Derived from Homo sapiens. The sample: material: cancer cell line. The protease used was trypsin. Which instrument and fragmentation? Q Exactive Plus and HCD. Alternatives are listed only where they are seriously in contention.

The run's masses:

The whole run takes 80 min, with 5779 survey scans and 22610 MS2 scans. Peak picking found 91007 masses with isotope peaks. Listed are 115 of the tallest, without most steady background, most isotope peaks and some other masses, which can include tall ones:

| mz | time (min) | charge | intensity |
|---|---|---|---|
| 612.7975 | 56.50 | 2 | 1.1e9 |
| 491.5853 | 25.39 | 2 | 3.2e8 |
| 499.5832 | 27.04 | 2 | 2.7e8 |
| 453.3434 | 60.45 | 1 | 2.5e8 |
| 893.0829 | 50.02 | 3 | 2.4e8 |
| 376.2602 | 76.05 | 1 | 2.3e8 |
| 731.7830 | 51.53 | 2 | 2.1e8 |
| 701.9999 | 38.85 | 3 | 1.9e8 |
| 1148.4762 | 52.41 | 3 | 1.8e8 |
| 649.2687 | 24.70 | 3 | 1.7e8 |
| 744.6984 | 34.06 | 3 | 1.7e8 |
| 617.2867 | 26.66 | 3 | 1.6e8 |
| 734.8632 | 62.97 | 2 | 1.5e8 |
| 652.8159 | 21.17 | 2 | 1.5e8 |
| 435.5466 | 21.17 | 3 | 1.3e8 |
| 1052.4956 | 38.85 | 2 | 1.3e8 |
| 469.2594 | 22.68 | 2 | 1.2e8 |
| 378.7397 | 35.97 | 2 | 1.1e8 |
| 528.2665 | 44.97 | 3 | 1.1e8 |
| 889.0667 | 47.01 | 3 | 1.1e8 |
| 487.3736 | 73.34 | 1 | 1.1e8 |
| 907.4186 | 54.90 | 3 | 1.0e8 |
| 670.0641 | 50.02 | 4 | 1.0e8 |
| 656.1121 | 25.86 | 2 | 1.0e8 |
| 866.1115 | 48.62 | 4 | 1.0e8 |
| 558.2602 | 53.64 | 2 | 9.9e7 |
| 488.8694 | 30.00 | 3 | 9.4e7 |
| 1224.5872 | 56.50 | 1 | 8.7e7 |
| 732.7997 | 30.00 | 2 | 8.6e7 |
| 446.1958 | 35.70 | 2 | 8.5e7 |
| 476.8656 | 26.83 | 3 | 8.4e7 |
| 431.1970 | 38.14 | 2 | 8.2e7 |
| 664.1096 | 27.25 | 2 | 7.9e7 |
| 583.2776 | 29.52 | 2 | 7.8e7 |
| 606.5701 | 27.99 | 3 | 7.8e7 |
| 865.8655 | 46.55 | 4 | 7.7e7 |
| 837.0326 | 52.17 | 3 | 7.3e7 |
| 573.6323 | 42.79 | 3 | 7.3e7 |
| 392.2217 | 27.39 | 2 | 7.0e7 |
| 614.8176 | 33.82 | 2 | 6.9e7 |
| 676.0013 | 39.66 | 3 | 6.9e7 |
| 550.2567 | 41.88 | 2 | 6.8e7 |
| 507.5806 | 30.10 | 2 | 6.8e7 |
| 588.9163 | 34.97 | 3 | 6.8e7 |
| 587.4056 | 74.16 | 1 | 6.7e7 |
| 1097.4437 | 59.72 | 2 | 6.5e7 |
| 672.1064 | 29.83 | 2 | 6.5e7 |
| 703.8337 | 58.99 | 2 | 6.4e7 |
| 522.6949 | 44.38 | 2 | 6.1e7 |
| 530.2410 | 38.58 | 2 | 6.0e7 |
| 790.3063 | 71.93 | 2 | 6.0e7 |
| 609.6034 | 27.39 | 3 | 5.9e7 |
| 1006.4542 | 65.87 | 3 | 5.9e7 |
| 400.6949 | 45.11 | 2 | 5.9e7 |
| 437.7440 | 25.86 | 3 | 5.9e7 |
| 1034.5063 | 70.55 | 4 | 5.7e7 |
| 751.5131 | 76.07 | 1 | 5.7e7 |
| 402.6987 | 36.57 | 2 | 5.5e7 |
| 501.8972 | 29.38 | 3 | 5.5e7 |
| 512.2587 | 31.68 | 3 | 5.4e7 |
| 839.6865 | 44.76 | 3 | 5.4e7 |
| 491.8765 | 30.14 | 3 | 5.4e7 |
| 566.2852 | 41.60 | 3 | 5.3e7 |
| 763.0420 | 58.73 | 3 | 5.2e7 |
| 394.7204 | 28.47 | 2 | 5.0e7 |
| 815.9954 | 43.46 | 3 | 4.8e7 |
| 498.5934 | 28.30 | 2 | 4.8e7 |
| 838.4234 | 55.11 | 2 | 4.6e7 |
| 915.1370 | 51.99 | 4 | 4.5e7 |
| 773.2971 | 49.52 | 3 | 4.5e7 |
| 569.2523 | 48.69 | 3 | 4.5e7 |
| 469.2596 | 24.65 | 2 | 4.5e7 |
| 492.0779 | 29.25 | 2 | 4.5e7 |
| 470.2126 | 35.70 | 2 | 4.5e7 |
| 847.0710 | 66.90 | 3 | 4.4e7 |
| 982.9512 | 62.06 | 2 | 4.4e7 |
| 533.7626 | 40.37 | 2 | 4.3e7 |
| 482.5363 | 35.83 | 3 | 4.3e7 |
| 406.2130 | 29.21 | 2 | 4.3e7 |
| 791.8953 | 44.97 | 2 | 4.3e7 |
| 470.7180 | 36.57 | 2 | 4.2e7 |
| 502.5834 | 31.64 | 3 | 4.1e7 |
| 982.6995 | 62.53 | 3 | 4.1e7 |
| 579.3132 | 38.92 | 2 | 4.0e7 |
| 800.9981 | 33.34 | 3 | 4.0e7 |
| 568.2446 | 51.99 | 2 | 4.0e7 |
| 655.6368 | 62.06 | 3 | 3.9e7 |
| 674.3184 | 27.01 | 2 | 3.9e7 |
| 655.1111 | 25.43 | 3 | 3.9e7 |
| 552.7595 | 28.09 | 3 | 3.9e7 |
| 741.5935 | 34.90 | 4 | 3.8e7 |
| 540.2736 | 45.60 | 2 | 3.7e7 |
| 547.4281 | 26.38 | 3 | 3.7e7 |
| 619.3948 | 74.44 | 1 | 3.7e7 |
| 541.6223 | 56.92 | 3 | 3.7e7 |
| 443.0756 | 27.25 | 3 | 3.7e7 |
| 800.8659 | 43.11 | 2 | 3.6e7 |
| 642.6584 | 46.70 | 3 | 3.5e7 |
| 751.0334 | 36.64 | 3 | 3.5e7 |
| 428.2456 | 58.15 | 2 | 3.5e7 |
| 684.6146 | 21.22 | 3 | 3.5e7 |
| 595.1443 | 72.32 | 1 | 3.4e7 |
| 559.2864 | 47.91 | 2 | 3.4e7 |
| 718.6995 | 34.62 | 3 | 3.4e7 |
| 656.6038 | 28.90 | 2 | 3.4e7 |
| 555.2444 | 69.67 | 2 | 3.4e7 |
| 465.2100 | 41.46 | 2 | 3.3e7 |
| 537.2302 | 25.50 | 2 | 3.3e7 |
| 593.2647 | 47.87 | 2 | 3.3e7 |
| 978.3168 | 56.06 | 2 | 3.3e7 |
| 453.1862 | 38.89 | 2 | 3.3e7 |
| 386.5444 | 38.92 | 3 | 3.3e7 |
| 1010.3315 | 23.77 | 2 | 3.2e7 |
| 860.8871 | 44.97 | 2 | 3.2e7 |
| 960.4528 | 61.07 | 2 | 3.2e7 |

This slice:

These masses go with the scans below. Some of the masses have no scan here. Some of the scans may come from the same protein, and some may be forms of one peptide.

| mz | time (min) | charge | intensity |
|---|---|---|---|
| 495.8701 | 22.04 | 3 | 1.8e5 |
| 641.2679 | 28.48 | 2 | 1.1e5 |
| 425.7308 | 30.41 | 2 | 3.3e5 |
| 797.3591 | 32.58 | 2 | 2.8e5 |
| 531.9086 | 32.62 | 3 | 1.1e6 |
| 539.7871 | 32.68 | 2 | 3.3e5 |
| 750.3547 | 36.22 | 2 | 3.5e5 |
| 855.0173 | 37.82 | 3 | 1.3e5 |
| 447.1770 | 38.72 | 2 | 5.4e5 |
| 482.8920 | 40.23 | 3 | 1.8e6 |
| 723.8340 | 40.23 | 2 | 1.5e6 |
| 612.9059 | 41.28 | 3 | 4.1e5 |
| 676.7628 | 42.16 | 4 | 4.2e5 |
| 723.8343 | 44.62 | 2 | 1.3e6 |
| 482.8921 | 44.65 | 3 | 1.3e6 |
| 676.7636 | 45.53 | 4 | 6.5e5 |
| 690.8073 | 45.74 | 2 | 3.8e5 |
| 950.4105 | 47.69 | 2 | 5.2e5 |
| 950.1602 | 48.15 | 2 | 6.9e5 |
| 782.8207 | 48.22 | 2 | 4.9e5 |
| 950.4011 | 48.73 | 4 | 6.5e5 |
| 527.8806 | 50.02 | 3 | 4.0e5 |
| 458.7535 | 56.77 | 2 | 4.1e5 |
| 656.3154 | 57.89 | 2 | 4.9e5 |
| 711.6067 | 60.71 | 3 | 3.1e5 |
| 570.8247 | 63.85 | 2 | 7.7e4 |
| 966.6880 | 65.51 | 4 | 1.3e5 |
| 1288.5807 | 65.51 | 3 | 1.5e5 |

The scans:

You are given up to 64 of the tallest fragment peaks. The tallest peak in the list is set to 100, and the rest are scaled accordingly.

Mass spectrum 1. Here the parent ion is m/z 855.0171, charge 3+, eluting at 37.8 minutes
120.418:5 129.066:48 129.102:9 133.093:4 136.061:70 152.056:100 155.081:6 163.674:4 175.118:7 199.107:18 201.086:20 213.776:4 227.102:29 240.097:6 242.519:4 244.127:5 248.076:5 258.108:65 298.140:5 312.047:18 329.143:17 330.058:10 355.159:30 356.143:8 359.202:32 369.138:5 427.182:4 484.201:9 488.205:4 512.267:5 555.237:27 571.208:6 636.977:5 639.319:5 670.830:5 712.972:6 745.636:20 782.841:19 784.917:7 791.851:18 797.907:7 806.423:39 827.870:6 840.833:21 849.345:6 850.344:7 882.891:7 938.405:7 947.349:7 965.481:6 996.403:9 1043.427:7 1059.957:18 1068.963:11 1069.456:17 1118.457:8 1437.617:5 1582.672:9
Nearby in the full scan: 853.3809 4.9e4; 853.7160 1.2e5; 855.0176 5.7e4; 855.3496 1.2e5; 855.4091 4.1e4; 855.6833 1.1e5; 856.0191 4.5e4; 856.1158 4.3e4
Peptide call: GAEAPEQEAPEEALGHSSC[+57.0215]SS[+79.9663]PSR (50%) / GAEAPEQEAPEEALGHS[+79.9663]SC[+57.0215]SSPSR (15%) / GAEAPEQEAPEEALGHSS[+79.9663]C[+57.0215]SSPSR (10%) / GAEAPEQEAPEEALGHSSC[+57.0215]S[+79.9663]SPSR (10%)
The doubt is over which residue is modified.
Fragment ions for the first candidate: 175.118 = y1 +R, 359.202 = y3 +PS, 571.208 = y10^2+, 840.833 = y15^2+, 129.066 = b2 +GA, 258.108 = b3 +E, 329.143 = b4 +A, 555.237 = b6 +PE, 1043.427 = y10-H3PO4, 1582.672 = y15-H3PO4, 791.851 = y15-H3PO4^2+, 1068.963 = y20-H3PO4^2+, 240.097 = b3-H2O, 849.345 = p-NH3^3+, 298.140 = internal EAP, 355.159 = internal PEQ, 356.143 = internal PEE, 427.182 = internal EAPE, 484.201 = internal PEQE, 1069.456 = y20-H3PO4^2+ iso1

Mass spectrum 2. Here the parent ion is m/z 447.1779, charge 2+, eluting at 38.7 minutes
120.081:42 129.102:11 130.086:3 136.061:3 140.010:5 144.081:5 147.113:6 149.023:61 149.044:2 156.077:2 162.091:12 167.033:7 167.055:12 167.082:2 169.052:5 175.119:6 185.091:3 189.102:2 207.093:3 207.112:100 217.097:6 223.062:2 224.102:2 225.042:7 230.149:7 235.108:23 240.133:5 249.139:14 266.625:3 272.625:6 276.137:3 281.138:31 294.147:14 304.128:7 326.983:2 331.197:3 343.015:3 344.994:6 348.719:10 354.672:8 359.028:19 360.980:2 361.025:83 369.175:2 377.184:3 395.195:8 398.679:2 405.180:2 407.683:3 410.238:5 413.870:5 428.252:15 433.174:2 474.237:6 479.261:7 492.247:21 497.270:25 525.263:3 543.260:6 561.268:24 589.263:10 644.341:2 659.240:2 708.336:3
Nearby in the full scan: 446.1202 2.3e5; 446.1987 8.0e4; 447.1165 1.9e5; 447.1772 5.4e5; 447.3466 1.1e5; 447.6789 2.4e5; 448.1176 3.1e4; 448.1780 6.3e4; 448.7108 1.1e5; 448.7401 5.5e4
Peptide call: SFS[+79.9663]PTM[+15.9949]K (99%)
Fragment ions: 147.113 = y1 +K, 294.147 = y2 +M[+15.9949], 395.195 = y3 +T, 492.247 = y4 +P, 659.240 = y5 +S[+79.9663], 235.108 = b2 +SF, 129.102 = y1-H2O, 130.086 = y1-NH3, 230.149 = y2-CH4SO, 276.137 = y2-H2O, 331.197 = y3-CH4SO, 377.184 = y3-H2O, 428.252 = y4-CH4SO, 474.237 = y4-H2O, 561.268 = y5-H3PO4, 281.138 = y5-H3PO4^2+, 708.336 = y6-H3PO4, 354.672 = y6-H3PO4^2+, 217.097 = b2-H2O, 304.128 = b3-H3PO4, 207.112 = a2, 120.081 = imm(F)

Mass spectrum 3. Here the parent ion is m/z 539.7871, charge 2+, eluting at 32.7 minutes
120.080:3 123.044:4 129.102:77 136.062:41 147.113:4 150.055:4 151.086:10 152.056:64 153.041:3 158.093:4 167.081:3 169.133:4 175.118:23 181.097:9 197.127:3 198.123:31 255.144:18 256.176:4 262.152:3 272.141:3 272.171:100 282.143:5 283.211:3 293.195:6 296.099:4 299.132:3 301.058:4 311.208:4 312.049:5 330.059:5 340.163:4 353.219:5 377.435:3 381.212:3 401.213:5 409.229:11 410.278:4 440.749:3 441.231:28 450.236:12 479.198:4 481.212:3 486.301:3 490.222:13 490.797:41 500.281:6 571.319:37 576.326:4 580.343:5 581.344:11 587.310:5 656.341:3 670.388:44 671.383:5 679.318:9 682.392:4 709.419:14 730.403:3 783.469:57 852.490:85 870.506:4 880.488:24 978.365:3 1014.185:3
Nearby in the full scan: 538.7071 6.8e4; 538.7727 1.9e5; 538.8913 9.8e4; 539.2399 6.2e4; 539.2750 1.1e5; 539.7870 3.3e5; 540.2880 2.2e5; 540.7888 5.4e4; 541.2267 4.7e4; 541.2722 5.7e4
Peptide call: KS[+79.9663]IVAVEPR (99%)
Fragment ions: 175.118 = y1 +R, 272.171 = y2 +P, 401.213 = y3 +E, 500.281 = y4 +V, 571.319 = y5 +A, 670.388 = y6 +V, 783.469 = y7 +I, 296.099 = b2 +KS[+79.9663], 158.093 = y1-NH3, 255.144 = y2-NH3, 852.490 = y8-H3PO4, 198.123 = b2-H3PO4, 311.208 = b3-H3PO4, 410.278 = b4-H3PO4, 709.419 = b7-H3PO4, 490.797 = p-H3PO4^2+

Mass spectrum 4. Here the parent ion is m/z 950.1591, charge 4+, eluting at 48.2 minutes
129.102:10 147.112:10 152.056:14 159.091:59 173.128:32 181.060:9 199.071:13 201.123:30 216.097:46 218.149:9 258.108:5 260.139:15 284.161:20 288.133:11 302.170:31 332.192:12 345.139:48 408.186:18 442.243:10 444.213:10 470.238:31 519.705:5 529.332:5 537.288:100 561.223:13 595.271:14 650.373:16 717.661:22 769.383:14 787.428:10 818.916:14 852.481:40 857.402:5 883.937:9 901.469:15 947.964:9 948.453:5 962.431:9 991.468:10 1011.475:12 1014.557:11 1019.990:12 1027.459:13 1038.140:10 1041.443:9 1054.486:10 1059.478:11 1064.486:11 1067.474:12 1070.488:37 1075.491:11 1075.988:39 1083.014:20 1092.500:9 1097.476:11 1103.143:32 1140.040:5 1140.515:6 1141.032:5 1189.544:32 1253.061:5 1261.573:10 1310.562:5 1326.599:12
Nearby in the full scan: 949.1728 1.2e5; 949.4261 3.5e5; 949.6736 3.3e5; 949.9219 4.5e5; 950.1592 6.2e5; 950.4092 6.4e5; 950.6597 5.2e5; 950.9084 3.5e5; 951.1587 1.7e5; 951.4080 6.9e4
Peptide call: SQEVSSTSNQENENGS[+79.9663]GSEEVC[+57.0215]YTVINHIPHQR at M+1 (95%)
Fragment ions: 537.288 = y4, 650.373 = y5 +I, 787.428 = y6 +H, 901.469 = y7 +N, 1014.557 = y8 +I, 769.383 = y12^2+, 818.916 = y13^2+ +V, 947.964 = y15^2+ +EE, 991.468 = y16^2+ +S, 1019.990 = y17^2+ +G, 1310.562 = y22^2+, 216.097 = b2 +SQ, 345.139 = b3 +E, 444.213 = b4 +V, 1011.475 = y17-NH3^2+, 1083.014 = y19-H3PO4^2+, 1140.040 = y20-H3PO4^2+, 1261.573 = y22-H3PO4^2+, 199.071 = b2-NH3

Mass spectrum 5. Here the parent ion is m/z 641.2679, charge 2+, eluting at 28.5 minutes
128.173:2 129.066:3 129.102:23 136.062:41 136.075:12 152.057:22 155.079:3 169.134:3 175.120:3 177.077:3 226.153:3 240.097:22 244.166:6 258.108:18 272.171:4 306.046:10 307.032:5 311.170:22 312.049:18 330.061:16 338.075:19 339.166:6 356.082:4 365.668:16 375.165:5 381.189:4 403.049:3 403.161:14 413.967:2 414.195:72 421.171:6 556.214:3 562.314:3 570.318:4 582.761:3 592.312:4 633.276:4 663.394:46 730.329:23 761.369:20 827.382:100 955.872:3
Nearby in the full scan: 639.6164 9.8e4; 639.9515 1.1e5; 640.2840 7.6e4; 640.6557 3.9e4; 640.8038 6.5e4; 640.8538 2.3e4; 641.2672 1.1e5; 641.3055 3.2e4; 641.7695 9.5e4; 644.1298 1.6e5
Peptide call: S[+79.9663]STVPPSC[+57.0215]NPR (40%) / SS[+79.9663]TVPPSC[+57.0215]NPR (40%) / SST[+79.9663]VPPSC[+57.0215]NPR (20%)
The doubt is over which residue is modified.
Fragment ions for the first candidate: 175.120 = y1 +R, 272.171 = y2 +P, 633.276 = y5 +SC[+57.0215]N, 730.329 = y6 +P, 365.668 = y6^2+, 827.382 = y7 +P, 414.195 = y7^2+, 356.082 = b3 +S[+79.9663]ST, 258.108 = b3-H3PO4, 338.075 = b3-H2O, 556.214 = internal PPSC[+57.0215]N

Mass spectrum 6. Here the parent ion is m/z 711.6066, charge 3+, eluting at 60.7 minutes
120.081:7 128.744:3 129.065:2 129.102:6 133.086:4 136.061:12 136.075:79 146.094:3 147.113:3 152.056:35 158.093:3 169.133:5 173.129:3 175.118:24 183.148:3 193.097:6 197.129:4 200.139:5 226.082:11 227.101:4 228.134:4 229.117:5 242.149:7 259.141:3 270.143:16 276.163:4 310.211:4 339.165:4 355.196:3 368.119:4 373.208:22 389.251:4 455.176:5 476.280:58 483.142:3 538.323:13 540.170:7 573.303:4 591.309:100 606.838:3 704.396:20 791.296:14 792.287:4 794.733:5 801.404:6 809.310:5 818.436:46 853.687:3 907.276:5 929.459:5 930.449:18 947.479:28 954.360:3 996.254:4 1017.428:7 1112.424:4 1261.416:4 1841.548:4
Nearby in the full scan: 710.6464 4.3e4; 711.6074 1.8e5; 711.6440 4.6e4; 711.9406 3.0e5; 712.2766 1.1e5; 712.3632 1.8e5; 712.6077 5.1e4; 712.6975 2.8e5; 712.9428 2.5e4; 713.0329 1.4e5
Peptide call: SS[+79.9663]LSS[+79.9663]NDDGYENIDSLTR (30%) / SS[+79.9663]LS[+79.9663]SNDDGYENIDSLTR (25%) / S[+79.9663]SLSS[+79.9663]NDDGYENIDSLTR (15%) / S[+79.9663]SLS[+79.9663]SNDDGYENIDSLTR (15%) / other (15%)
The doubt is over which residue is modified.
Fragment ions for the first candidate: 175.118 = y1 +R, 276.163 = y2 +T, 389.251 = y3 +L, 476.280 = y4 +S, 591.309 = y5 +D, 704.396 = y6 +I, 818.436 = y7 +N, 947.479 = y8 +E, 368.119 = b3 +SS[+79.9663]L, 158.093 = y1-NH3, 259.141 = y2-NH3, 573.303 = y5-H2O, 801.404 = y7-NH3, 929.459 = y8-H2O, 930.449 = y8-NH3, 270.143 = b3-H3PO4, 200.139 = internal NI-CO, 228.134 = internal NI, 229.117 = internal ID, 136.075 = imm(Y)

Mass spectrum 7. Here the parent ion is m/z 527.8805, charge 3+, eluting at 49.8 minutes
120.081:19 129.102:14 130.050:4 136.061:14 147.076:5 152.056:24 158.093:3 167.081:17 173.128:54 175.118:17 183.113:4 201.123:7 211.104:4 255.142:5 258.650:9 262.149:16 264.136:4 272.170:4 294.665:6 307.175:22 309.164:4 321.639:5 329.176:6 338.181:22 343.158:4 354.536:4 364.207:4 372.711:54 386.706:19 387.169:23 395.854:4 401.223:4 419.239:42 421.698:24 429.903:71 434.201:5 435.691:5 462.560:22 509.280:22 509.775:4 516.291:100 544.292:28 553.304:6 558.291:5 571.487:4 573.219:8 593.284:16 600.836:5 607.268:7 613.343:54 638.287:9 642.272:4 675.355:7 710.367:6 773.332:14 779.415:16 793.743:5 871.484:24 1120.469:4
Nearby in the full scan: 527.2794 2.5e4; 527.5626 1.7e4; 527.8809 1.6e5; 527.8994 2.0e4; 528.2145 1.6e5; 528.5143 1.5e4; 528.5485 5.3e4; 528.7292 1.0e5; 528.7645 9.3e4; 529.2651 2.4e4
Peptide call: SLS[+79.9663]RT[+79.9663]PS[+79.9663]PPPFR (85%) / S[+79.9663]LSRT[+79.9663]PS[+79.9663]PPPFR (5%)
The doubt is over which residue is modified.
Fragment ions for the first candidate: 175.118 = y1 +R, 419.239 = y3 +PF, 516.291 = y4 +P, 258.650 = y4^2+, 613.343 = y5 +P, 307.175 = y5^2+, 201.123 = b2 +SL, 158.093 = y1-NH3, 779.415 = y7-H3PO4, 642.272 = y10-H3PO4^2+, 183.113 = b2-H2O, 173.128 = a2, 120.081 = imm(F)

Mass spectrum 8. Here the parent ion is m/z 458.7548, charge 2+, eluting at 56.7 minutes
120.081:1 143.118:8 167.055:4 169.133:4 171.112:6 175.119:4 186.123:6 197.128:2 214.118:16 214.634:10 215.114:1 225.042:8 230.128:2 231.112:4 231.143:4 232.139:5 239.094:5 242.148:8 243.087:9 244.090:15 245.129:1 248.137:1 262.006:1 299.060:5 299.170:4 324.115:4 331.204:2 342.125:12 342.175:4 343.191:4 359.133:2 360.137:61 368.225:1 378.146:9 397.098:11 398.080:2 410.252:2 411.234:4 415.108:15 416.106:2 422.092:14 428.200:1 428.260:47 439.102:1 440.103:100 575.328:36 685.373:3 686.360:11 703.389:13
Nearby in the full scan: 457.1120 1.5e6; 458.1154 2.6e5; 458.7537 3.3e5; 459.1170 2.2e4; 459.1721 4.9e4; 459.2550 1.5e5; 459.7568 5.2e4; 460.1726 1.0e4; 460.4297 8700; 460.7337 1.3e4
Peptide call: [+43.0058]-GLQVLMGR (85%) / other (15%)
Fragment ions: 175.119 = y1 +R, 232.139 = y2 +G, 575.328 = y5 +VLM, 703.389 = y6 +Q, 214.118 = b2 +[+43.0058]-GL, 342.175 = b3 +Q, 685.373 = b6 +VLM, 215.114 = y2-NH3, 686.360 = y6-NH3, 186.123 = a2

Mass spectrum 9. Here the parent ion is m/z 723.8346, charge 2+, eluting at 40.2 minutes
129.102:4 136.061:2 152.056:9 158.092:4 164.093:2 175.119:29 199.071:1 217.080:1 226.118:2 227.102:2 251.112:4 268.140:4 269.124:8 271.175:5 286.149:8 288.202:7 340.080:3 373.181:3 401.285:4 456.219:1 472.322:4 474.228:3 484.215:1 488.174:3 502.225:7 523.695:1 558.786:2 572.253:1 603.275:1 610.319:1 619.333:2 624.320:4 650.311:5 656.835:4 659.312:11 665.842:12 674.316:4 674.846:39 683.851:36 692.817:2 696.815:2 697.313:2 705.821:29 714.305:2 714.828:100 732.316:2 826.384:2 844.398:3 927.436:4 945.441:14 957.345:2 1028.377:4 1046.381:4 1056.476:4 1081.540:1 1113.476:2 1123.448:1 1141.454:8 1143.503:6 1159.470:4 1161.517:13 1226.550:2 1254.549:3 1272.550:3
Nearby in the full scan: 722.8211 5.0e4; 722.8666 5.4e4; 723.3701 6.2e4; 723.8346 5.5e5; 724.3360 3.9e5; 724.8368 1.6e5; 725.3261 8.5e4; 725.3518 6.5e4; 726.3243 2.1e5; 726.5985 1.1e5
Peptide call: ERSETEY[+79.9663]ALLR (99%)
Fragment ions: 175.119 = y1 +R, 288.202 = y2 +L, 401.285 = y3 +L, 472.322 = y4 +A, 844.398 = y6 +EY[+79.9663], 945.441 = y7 +T, 1161.517 = y9 +SE, 659.312 = y10^2+ +R, 286.149 = b2 +ER, 373.181 = b3 +S, 502.225 = b4 +E, 603.275 = b5 +T, 732.316 = b6 +E, 488.174 = b7^2+ +Y[+79.9663], 1046.381 = b8 +A, 523.695 = b8^2+, 1159.470 = b9 +L, 1272.550 = b10 +L, 158.092 = y1-NH3, 271.175 = y2-NH3, 826.384 = y6-H2O, 927.436 = y7-H2O, 1056.476 = y8-H2O, 1143.503 = y9-H2O, 572.253 = y9-H2O^2+, 650.311 = y10-H2O^2+, 268.140 = b2-H2O, 269.124 = b2-NH3, 484.215 = b4-H2O, 714.305 = b6-H2O, 1028.377 = b8-H2O, 1141.454 = b9-H2O, 1254.549 = b10-H2O, 474.228 = a4, 674.846 = p-H3PO4^2+, 714.828 = p-H2O^2+, 199.071 = internal SE-H2O, 217.080 = internal SE

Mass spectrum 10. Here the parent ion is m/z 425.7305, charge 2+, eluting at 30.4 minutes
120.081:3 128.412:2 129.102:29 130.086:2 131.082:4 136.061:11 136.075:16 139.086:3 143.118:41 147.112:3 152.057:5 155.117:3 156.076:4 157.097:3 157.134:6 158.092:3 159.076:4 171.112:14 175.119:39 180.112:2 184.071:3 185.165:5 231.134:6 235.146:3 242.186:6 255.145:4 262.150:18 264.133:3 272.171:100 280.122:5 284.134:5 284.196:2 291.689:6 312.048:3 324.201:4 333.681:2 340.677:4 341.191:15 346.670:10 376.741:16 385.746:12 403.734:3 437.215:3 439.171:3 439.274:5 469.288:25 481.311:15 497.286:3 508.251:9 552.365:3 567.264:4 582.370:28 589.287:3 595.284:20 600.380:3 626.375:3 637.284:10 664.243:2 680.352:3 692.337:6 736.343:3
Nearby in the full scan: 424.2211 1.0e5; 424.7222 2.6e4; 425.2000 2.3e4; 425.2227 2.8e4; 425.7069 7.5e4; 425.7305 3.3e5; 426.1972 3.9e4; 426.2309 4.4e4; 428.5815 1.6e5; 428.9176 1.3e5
Peptide call: GLLKS[+79.9663]PR (99%)
Fragment ions: 175.119 = y1 +R, 272.171 = y2 +P, 439.171 = y3 +S[+79.9663], 567.264 = y4 +K, 284.134 = y4^2+, 680.352 = y5 +L, 340.677 = y5^2+, 171.112 = b2 +GL, 284.196 = b3 +L, 158.092 = y1-NH3, 255.145 = y2-NH3, 341.191 = y3-H3PO4, 469.288 = y4-H3PO4, 235.146 = y4-H3PO4^2+, 582.370 = y5-H3PO4, 291.689 = y5-H3PO4^2+, 481.311 = b5-H3PO4, 143.118 = a2, 376.741 = p-H3PO4^2+, 242.186 = internal LK

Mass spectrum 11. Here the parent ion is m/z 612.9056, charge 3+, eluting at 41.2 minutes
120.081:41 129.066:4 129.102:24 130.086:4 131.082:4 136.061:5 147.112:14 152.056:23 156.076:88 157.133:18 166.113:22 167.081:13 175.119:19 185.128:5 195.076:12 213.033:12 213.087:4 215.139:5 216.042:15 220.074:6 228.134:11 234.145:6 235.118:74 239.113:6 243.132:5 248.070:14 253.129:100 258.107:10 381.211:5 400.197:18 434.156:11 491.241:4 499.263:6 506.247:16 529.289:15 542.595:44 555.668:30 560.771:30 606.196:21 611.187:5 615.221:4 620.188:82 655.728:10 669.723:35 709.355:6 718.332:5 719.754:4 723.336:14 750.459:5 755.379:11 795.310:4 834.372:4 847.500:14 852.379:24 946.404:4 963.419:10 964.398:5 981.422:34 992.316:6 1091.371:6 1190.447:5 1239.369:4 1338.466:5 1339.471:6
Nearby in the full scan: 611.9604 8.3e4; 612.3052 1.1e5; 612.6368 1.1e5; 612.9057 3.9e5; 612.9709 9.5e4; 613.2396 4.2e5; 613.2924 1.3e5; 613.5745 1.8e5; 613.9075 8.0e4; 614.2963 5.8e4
Peptide call: SC[+57.0215]THEHDY[+79.9663]EVVFPH (99%)
Fragment ions: 156.076 = y1 +H, 253.129 = y2 +P, 400.197 = y3 +F, 499.263 = y4 +V, 795.310 = y12^2+, 248.070 = b2 +SC[+57.0215], 615.221 = b5 +THE, 434.156 = b7^2+ +HD, 555.668 = b8^2+ +Y[+79.9663], 1239.369 = b9 +E, 620.188 = b9^2+, 669.723 = b10^2+ +V, 235.118 = y2-H2O, 709.355 = y6-H2O, 611.187 = b9-H2O^2+, 220.074 = a2, 239.113 = internal TH, 120.081 = imm(F), 216.042 = imm(Y(ph))

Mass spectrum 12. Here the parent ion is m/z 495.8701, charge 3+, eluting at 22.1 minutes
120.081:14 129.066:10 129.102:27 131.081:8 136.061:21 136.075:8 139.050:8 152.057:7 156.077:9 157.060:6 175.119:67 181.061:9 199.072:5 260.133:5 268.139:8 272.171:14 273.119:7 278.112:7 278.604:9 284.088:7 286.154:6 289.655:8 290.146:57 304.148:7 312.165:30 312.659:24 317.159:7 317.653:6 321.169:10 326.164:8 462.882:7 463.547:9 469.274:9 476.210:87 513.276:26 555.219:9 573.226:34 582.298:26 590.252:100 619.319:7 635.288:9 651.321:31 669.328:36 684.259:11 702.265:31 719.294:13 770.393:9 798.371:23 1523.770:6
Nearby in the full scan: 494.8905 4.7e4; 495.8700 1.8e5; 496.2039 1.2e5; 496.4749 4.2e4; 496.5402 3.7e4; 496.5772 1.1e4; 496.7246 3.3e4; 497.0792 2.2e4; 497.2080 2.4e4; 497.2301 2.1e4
Peptide call: ERLNS[+79.9663]SENGEDR (80%) / ERLNSS[+79.9663]ENGEDR (20%)
The doubt is over which residue is modified.
Fragment ions for the first candidate: 175.119 = y1 +R, 290.146 = y2 +D, 476.210 = y4 +GE, 590.252 = y5 +N, 719.294 = y6 +E, 286.154 = b2 +ER, 513.276 = b4 +LN, 273.119 = y2-NH3, 573.226 = y5-NH3, 702.265 = y6-NH3, 268.139 = b2-H2O, 582.298 = b5-H3PO4, 669.328 = b6-H3PO4, 798.371 = b7-H3PO4

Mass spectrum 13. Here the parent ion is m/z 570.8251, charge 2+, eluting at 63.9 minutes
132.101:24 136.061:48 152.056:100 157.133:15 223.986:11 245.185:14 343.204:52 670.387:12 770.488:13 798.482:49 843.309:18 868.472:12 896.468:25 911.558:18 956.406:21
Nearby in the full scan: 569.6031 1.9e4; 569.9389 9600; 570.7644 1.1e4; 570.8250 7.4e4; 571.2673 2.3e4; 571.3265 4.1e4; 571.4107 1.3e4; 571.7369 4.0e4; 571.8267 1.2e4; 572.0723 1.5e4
Peptide call: KPPVS[+79.9663]PPLLL (80%) / other (20%)
Fragment ions: 132.101 = y1 +L, 245.185 = y2 +L, 896.468 = b8, 343.204 = b7-H3PO4^2+, 798.482 = b8-H3PO4, 911.558 = b9-H3PO4, 868.472 = a8

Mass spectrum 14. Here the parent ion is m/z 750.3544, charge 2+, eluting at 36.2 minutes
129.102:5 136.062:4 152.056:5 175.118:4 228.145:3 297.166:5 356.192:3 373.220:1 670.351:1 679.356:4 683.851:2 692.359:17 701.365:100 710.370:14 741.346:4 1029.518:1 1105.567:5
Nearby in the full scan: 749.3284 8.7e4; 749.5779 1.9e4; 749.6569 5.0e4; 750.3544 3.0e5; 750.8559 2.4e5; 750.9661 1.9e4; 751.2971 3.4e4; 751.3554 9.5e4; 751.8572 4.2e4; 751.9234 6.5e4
Peptide call: RAS[+79.9663]GTTAGTMLPTR (90%)
Fragment ions: 175.118 = y1 +R, 373.220 = y3 +PT, 1105.567 = y11, 228.145 = b2 +RA, 356.192 = y3-NH3, 297.166 = b3-H3PO4, 1029.518 = b11-H3PO4, 701.365 = p-H3PO4^2+, 741.346 = p-H2O^2+

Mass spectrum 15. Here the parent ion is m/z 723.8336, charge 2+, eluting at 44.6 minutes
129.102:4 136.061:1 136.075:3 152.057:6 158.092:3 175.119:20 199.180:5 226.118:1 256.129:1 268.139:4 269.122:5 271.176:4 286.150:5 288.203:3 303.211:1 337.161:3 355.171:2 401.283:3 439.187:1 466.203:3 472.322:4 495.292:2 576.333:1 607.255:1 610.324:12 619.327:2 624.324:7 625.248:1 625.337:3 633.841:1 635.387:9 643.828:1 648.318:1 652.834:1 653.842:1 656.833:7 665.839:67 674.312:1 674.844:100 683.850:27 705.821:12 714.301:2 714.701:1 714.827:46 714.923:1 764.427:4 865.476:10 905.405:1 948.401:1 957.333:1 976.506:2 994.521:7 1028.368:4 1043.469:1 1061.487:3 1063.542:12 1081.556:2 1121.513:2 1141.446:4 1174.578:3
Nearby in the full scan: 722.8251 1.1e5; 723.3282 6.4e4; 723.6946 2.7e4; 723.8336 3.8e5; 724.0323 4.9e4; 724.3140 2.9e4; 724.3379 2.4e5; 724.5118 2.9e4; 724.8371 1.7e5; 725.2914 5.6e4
The same precursor as scan 9, but 4 min later. A modification may sit on another residue here, which would move the fragments between the two sites. Recurring here: scan 9's b2, y1, y2, y3 and y4.
Peptide call: ERS[+79.9663]ETEYALLR (99%)
Fragment ions: 175.119 = y1 +R, 288.203 = y2 +L, 401.283 = y3 +L, 472.322 = y4 +A, 635.387 = y5 +Y, 764.427 = y6 +E, 865.476 = y7 +T, 994.521 = y8 +E, 286.150 = b2 +ER, 158.092 = y1-NH3, 271.176 = y2-NH3, 976.506 = y8-H2O, 1063.542 = y9-H3PO4, 610.324 = y10-H3PO4^2+, 268.139 = b2-H2O, 269.122 = b2-NH3, 355.171 = b3-H3PO4, 714.301 = b6-H3PO4, 957.333 = b7-H2O, 439.187 = b7-H3PO4^2+, 948.401 = b8-H3PO4, 1028.368 = b8-H2O, 1061.487 = b9-H3PO4, 1141.446 = b9-H2O, 1174.578 = b10-H3PO4, 674.844 = p-H3PO4^2+, 714.827 = p-H2O^2+, 136.075 = imm(Y)

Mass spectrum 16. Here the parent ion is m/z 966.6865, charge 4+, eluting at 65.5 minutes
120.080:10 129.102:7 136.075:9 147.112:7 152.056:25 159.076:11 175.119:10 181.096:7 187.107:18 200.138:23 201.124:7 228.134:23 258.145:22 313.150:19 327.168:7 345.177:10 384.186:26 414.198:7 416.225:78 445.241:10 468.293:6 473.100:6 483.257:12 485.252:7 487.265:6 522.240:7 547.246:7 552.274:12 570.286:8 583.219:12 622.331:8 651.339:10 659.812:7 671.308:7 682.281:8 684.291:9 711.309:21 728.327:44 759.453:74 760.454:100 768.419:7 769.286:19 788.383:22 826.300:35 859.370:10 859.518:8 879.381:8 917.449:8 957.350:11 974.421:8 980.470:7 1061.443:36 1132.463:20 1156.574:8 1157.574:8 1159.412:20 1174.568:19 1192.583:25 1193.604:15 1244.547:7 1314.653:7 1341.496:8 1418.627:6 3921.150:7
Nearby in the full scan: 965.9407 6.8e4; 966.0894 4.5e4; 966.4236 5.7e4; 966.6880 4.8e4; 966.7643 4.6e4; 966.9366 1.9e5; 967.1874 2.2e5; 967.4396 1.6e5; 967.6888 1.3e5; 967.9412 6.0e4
Peptide call: SAVSPSTFNTSIPTNAVSVVSSVDSAQASDMGGES[+79.9663]PGSR (90%)
Fragment ions: 175.119 = y1 +R, 416.225 = y4 +PGS, 583.219 = y5 +S[+79.9663], 769.286 = y7 +GE, 957.350 = y9 +MG, 1159.412 = y11 +SD, 159.076 = b2 +SA, 258.145 = b3 +V, 345.177 = b4 +S, 1192.583 = b12, 671.308 = y7-H3PO4, 728.327 = y8-H3PO4, 859.370 = y9-H3PO4, 1132.463 = y12-H3PO4, 327.168 = b4-H2O, 1174.568 = b12-H2O, 187.107 = internal VS, 201.124 = internal SI, 313.150 = internal PTN, 384.186 = internal PTNA, 483.257 = internal PTNAV, 570.286 = internal PTNAVS, 120.080 = imm(F)

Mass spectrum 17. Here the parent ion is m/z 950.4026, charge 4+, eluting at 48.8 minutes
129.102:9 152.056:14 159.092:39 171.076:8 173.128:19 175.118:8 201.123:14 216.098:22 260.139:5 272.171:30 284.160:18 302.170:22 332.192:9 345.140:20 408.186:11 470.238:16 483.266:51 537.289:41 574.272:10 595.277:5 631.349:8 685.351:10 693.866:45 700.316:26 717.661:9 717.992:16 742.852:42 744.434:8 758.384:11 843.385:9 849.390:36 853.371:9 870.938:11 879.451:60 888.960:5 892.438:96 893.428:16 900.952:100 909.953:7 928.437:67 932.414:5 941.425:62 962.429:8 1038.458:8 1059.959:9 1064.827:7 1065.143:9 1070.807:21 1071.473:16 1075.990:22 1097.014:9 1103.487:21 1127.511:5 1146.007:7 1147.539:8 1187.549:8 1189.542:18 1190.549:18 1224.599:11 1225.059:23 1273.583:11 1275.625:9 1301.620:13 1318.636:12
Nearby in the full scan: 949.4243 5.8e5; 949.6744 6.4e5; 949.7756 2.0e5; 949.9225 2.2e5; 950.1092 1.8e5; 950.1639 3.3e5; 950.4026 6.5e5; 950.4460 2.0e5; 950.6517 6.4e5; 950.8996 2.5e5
Peptide call: SQEVSSTSNQENEN[+0.9840]GSGSEEVC[+57.0215]Y[+79.9663]TVINHIPHQR at M+1 (35%) / SQEVSSTSNQEN[+0.9840]ENGSGSEEVC[+57.0215]Y[+79.9663]TVINHIPHQR at M+1 (10%) / SQEVSSTSN[+0.9840]QENENGSGSEEVC[+57.0215]Y[+79.9663]TVINHIPHQR at M+1 (10%) / other (45%)
Fragment ions for the first candidate: 175.118 = y1 +R, 537.289 = y4 +PHQ, 1103.487 = y18^2+, 216.098 = b2 +SQ, 345.140 = b3 +E

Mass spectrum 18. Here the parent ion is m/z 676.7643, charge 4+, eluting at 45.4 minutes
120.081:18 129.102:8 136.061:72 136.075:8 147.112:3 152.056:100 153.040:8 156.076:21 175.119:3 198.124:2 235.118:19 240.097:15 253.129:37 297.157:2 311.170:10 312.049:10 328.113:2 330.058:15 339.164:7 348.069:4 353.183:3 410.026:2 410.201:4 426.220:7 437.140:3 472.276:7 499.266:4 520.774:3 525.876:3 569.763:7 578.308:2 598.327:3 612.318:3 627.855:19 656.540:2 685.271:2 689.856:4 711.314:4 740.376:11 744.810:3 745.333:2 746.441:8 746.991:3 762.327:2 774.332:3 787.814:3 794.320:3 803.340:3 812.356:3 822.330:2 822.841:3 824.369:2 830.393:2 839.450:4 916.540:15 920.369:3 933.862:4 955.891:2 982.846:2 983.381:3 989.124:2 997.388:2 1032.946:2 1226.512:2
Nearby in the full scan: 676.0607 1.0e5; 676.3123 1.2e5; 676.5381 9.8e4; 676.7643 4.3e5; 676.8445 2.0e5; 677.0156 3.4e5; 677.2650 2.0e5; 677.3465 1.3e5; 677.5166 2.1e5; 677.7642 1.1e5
Peptide call: T[+79.9663]SVS[+79.9663]RPC[+57.0215]SC[+57.0215]THEHDYEVVFPH (15%) / T[+79.9663]S[+79.9663]VSRPC[+57.0215]SC[+57.0215]THEHDYEVVFPH (15%) / TS[+79.9663]VS[+79.9663]RPC[+57.0215]SC[+57.0215]THEHDYEVVFPH (10%) / T[+79.9663]SVSRPC[+57.0215]SC[+57.0215]THEHDY[+79.9663]EVVFPH (5%) / other (55%)
The doubt is over which residue is modified.
Fragment ions for the first candidate: 156.076 = y1 +H, 253.129 = y2 +P, 499.266 = y4 +VF, 598.327 = y5 +V, 235.118 = y2-H2O, 437.140 = b4-H3PO4, 120.081 = imm(F), 136.075 = imm(Y)

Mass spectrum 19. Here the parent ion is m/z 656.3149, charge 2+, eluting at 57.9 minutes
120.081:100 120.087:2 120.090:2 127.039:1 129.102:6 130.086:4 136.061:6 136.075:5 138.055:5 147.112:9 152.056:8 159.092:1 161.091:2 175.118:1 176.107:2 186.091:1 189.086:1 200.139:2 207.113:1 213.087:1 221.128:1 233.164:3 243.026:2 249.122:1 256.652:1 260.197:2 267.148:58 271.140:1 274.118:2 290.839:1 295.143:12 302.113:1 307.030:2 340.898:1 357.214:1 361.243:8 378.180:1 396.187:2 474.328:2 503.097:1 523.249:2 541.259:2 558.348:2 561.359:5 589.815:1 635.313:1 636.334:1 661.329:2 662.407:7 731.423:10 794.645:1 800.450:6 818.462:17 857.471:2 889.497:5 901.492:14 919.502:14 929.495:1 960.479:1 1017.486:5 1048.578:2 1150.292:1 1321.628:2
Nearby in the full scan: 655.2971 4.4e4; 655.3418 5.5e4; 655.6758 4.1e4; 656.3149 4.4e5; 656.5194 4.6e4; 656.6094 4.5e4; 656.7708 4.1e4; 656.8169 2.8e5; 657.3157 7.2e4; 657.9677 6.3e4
Peptide call: FFTSS[+79.9663]TSLTLK (70%) / FFTS[+79.9663]STSLTLK (30%)
The doubt is over which residue is modified.
Fragment ions for the first candidate: 147.112 = y1 +K, 260.197 = y2 +L, 361.243 = y3 +T, 474.328 = y4 +L, 561.359 = y5 +S, 662.407 = y6 +T, 1017.486 = y9 +TSS[+79.9663], 295.143 = b2 +FF, 396.187 = b3 +T, 129.102 = y1-H2O, 130.086 = y1-NH3, 731.423 = y7-H3PO4, 818.462 = y8-H3PO4, 919.502 = y9-H3PO4, 378.180 = b3-H2O, 267.148 = a2, 161.091 = internal TS-CO, 189.086 = internal TS, 221.128 = internal FT-CO, 249.122 = internal FT, 120.081 = imm(F)

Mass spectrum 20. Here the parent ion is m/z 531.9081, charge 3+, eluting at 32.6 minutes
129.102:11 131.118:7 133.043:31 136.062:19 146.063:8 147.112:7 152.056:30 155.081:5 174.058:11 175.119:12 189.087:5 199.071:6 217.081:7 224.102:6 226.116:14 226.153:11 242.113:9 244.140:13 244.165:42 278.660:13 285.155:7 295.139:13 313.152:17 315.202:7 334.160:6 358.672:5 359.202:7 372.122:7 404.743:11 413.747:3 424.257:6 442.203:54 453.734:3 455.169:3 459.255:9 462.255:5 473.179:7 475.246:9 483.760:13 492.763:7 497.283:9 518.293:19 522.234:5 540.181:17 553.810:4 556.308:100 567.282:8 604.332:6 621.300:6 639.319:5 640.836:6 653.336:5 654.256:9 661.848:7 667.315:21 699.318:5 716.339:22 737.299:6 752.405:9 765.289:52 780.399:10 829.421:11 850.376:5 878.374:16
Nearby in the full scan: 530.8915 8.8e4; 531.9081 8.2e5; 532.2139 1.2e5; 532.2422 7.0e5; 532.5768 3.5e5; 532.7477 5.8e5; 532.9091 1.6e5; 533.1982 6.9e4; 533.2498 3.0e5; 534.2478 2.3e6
Peptide call: RSS[+79.9663]EPQLC[+57.0215]PGSAPK (90%) / RS[+79.9663]SEPQLC[+57.0215]PGSAPK (5%)
The doubt is over which residue is modified.
Fragment ions for the first candidate: 147.112 = y1 +K, 244.165 = y2 +P, 315.202 = y3 +A, 459.255 = y5 +GS, 556.308 = y6 +P, 278.660 = y6^2+, 716.339 = y7 +C[+57.0215], 358.672 = y7^2+, 829.421 = y8 +L, 244.140 = b2 +RS, 540.181 = b4 +S[+79.9663]E, 765.289 = b6 +PQ, 878.374 = b7 +L, 129.102 = y1-H2O, 226.153 = y2-H2O, 699.318 = y7-NH3, 442.203 = b4-H3PO4, 667.315 = b6-H3PO4, 334.160 = b6-H3PO4^2+, 780.399 = b7-H3PO4, 737.299 = a6, 850.376 = a7, 155.081 = internal PG, 224.102 = internal PGS-H2O, 226.116 = internal PQ, 242.113 = internal PGS, 313.152 = internal PGSA, 133.043 = imm(C(cam))

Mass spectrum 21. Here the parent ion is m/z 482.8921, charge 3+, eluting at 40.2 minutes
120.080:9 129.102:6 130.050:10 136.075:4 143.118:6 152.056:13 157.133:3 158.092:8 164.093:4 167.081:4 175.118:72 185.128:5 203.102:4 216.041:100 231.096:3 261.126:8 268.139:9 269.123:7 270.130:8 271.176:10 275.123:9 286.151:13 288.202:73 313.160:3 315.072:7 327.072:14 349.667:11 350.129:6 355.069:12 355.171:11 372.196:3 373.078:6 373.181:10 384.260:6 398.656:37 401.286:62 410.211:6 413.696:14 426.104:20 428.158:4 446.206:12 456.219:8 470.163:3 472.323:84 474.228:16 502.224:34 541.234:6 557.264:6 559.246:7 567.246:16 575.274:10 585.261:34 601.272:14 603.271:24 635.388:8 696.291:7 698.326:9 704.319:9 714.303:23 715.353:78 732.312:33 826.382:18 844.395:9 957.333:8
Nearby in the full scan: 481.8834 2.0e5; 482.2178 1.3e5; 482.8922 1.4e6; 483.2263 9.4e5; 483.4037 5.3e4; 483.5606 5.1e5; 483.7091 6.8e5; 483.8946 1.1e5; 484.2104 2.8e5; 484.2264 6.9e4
The same neutral mass as scan 9, in a different charge state and at about the same time. The peaks in common include that scan's b4, b5, b6, y1, y2, y3, y4 and y6.
Peptide call: ERSETEY[+79.9663]ALLR (99%)
Fragment ions: 175.118 = y1 +R, 288.202 = y2 +L, 401.286 = y3 +L, 472.323 = y4 +A, 715.353 = y5 +Y[+79.9663], 844.395 = y6 +E, 286.151 = b2 +ER, 373.181 = b3 +S, 502.224 = b4 +E, 603.271 = b5 +T, 732.312 = b6 +E, 158.092 = y1-NH3, 271.176 = y2-NH3, 384.260 = y3-NH3, 698.326 = y5-NH3, 349.667 = y5-NH3^2+, 826.382 = y6-H2O, 413.696 = y6-H2O^2+, 268.139 = b2-H2O, 269.123 = b2-NH3, 355.171 = b3-H2O, 585.261 = b5-H2O, 714.303 = b6-H2O, 957.333 = b7-H2O, 474.228 = a4, 575.274 = a5, 704.319 = a6, 157.133 = internal AL-CO, 185.128 = internal AL, 203.102 = internal ET-CO, 231.096 = internal ET, 315.072 = internal Y[+79.9663]A, 355.069 = internal EY[+79.9663]-H2O, 373.078 = internal EY[+79.9663], 428.158 = internal Y[+79.9663]AL, 136.075 = imm(Y), 216.041 = imm(Y(ph))

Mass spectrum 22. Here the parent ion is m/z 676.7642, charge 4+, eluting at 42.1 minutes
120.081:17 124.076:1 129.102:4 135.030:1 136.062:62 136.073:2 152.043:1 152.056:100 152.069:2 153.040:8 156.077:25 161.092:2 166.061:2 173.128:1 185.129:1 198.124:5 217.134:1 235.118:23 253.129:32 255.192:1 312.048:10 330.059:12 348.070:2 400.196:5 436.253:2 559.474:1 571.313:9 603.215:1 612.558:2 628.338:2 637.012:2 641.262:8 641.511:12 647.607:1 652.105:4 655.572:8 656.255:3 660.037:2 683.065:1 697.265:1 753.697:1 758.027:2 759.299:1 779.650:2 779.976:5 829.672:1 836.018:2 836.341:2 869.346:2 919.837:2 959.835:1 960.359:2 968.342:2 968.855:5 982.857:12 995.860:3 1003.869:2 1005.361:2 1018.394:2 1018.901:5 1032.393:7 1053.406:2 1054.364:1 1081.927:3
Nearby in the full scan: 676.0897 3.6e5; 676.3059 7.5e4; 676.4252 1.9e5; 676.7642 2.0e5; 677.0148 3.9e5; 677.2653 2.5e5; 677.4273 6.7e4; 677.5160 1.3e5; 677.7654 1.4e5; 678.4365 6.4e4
Peptide call: no confident match

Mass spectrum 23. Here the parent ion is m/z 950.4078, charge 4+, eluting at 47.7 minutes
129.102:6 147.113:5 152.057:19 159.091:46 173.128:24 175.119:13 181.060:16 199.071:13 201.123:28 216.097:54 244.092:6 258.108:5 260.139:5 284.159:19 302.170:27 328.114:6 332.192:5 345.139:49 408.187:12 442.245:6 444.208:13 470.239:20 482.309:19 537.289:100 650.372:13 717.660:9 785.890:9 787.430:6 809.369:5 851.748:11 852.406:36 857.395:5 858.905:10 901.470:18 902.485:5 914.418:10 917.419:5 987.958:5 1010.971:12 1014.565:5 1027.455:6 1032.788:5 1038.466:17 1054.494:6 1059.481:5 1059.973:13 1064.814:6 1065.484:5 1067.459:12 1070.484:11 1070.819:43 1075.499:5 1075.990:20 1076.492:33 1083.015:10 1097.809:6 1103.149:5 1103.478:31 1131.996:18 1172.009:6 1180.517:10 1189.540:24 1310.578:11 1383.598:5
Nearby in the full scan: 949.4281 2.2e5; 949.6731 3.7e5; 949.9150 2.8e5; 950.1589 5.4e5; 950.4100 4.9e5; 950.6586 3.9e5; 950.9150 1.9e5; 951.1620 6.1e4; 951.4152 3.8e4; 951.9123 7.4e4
Peptide call: SQEVSSTSNQENENGSGSEEVC[+57.0215]Y[+79.9663]TVINHIPHQR at M+2 (35%) / SQEVSSTSNQENENGSGSEEVC[+57.0215]YT[+79.9663]VINHIPHQR at M+2 (30%) / SQEVSSTSNQENEN[+0.9840]GSGSEEVC[+57.0215]Y[+79.9663]TVINHIPHQR at M+1 (15%) / SQEVSSTSN[+0.9840]QENENGSGSEEVC[+57.0215]Y[+79.9663]TVINHIPHQR at M+1 (10%)
Fragment ions for the first candidate: 175.119 = y1 +R, 537.289 = y4 +PHQ, 650.372 = y5 +I, 787.430 = y6 +H, 901.470 = y7 +N, 1014.565 = y8 +I, 809.369 = y12^2+, 858.905 = y13^2+ +V, 1059.973 = y17^2+, 1131.996 = y19^2+ +GS, 216.097 = b2 +SQ, 345.139 = b3 +E, 444.208 = b4 +V, 914.418 = y14-H2O^2+, 1180.517 = y20-NH3^2+, 199.071 = b2-NH3, 328.114 = b3-NH3, 173.128 = internal TV-CO, 201.123 = internal TV, 244.092 = internal EN, 258.108 = internal QE

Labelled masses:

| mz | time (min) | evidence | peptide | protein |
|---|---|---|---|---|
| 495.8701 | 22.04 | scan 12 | ERLNS[+79.9663]SENGEDR (site uncertain) | RSRC2 |
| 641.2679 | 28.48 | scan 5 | S[+79.9663]STVPPSC[+57.0215]NPR (site uncertain) | DGKZ |
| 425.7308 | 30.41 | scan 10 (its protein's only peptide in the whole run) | GLLKS[+79.9663]PR | LMTK3 (rests on one peptide) |
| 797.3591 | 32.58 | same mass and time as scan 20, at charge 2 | RSS[+79.9663]EPQLC[+57.0215]PGSAPK (site uncertain) | SH2D3C |
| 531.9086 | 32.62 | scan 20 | RSS[+79.9663]EPQLC[+57.0215]PGSAPK (site uncertain) | SH2D3C |
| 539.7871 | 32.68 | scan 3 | KS[+79.9663]IVAVEPR | ZMYM4 |
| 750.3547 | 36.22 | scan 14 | RAS[+79.9663]GTTAGTMLPTR | DGKZ |
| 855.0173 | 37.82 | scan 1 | GAEAPEQEAPEEALGHSSC[+57.0215]SS[+79.9663]PSR (site uncertain) | SLX4 |
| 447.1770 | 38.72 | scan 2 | SFS[+79.9663]PTM[+15.9949]K | SBNO1 |
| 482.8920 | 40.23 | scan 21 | ERSETEY[+79.9663]ALLR | GCSAML |
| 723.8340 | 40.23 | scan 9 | ERSETEY[+79.9663]ALLR | GCSAML |
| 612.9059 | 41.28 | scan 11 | SC[+57.0215]THEHDY[+79.9663]EVVFPH | GCSAML |
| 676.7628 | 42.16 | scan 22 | unknown | - |
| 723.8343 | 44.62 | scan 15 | ERS[+79.9663]ETEYALLR | GCSAML |
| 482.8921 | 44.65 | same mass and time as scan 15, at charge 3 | ERS[+79.9663]ETEYALLR | GCSAML |
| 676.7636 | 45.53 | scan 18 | T[+79.9663]SVS[+79.9663]RPC[+57.0215]SC[+57.0215]THEHDYEVVFPH (only a guess) | GCSAML, if the peptide is right |
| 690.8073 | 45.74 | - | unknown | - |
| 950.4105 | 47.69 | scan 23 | SQEVSSTSNQENENGSGSEEVC[+57.0215]Y[+79.9663]TVINHIPHQR at M+2 (modification uncertain) | GCSAML |
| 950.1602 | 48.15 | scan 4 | SQEVSSTSNQENENGS[+79.9663]GSEEVC[+57.0215]YTVINHIPHQR at M+1 | GCSAML |
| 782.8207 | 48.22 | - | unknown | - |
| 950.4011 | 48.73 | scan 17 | SQEVSSTSNQENEN[+0.9840]GSGSEEVC[+57.0215]Y[+79.9663]TVINHIPHQR at M+1 (only a guess) | GCSAML, if the peptide is right |
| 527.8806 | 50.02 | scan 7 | SLS[+79.9663]RT[+79.9663]PS[+79.9663]PPPFR (site uncertain) | RSRC2 |
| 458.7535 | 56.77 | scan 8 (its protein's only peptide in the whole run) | [+43.0058]-GLQVLMGR | CYFIP1 (or a close relative) (rests on one peptide) |
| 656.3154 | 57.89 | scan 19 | FFTSS[+79.9663]TSLTLK (site uncertain) | NUP88 |
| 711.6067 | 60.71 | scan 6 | SS[+79.9663]LSS[+79.9663]NDDGYENIDSLTR (site uncertain) | GCSAML |
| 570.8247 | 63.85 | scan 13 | KPPVS[+79.9663]PPLLL (uncertain) | SLX4, if the peptide is right |
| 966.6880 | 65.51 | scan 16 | SAVSPSTFNTSIPTNAVSVVSSVDSAQASDMGGES[+79.9663]PGSR | LRBA |
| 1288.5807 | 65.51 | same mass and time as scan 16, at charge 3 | SAVSPSTFNTSIPTNAVSVVSSVDSAQASDMGGES[+79.9663]PGSR | LRBA |

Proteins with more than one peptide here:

- Scans 4, 6, 9, 11, 15, 21 and 23: 4 peptides of Germinal center-associated signaling and motility-like protein (GCSAML, Q5JQS6). These scans cover residues 47-97, 104-114 and 122-135 of its 135 residues. Scans 17 and 18 may belong here too.
- Scans 5 and 14: 2 peptides of Isoform 2 of Diacylglycerol kinase zeta (DGKZ, Q13574-1). These scans cover residues 75-85 and 203-216 of its 1117 residues.
- Scans 7 and 12: 2 peptides of Arginine/serine-rich coiled-coil protein 2 (RSRC2, Q7L4I2). These scans cover residues 100-111 and 216-227 of its 434 residues.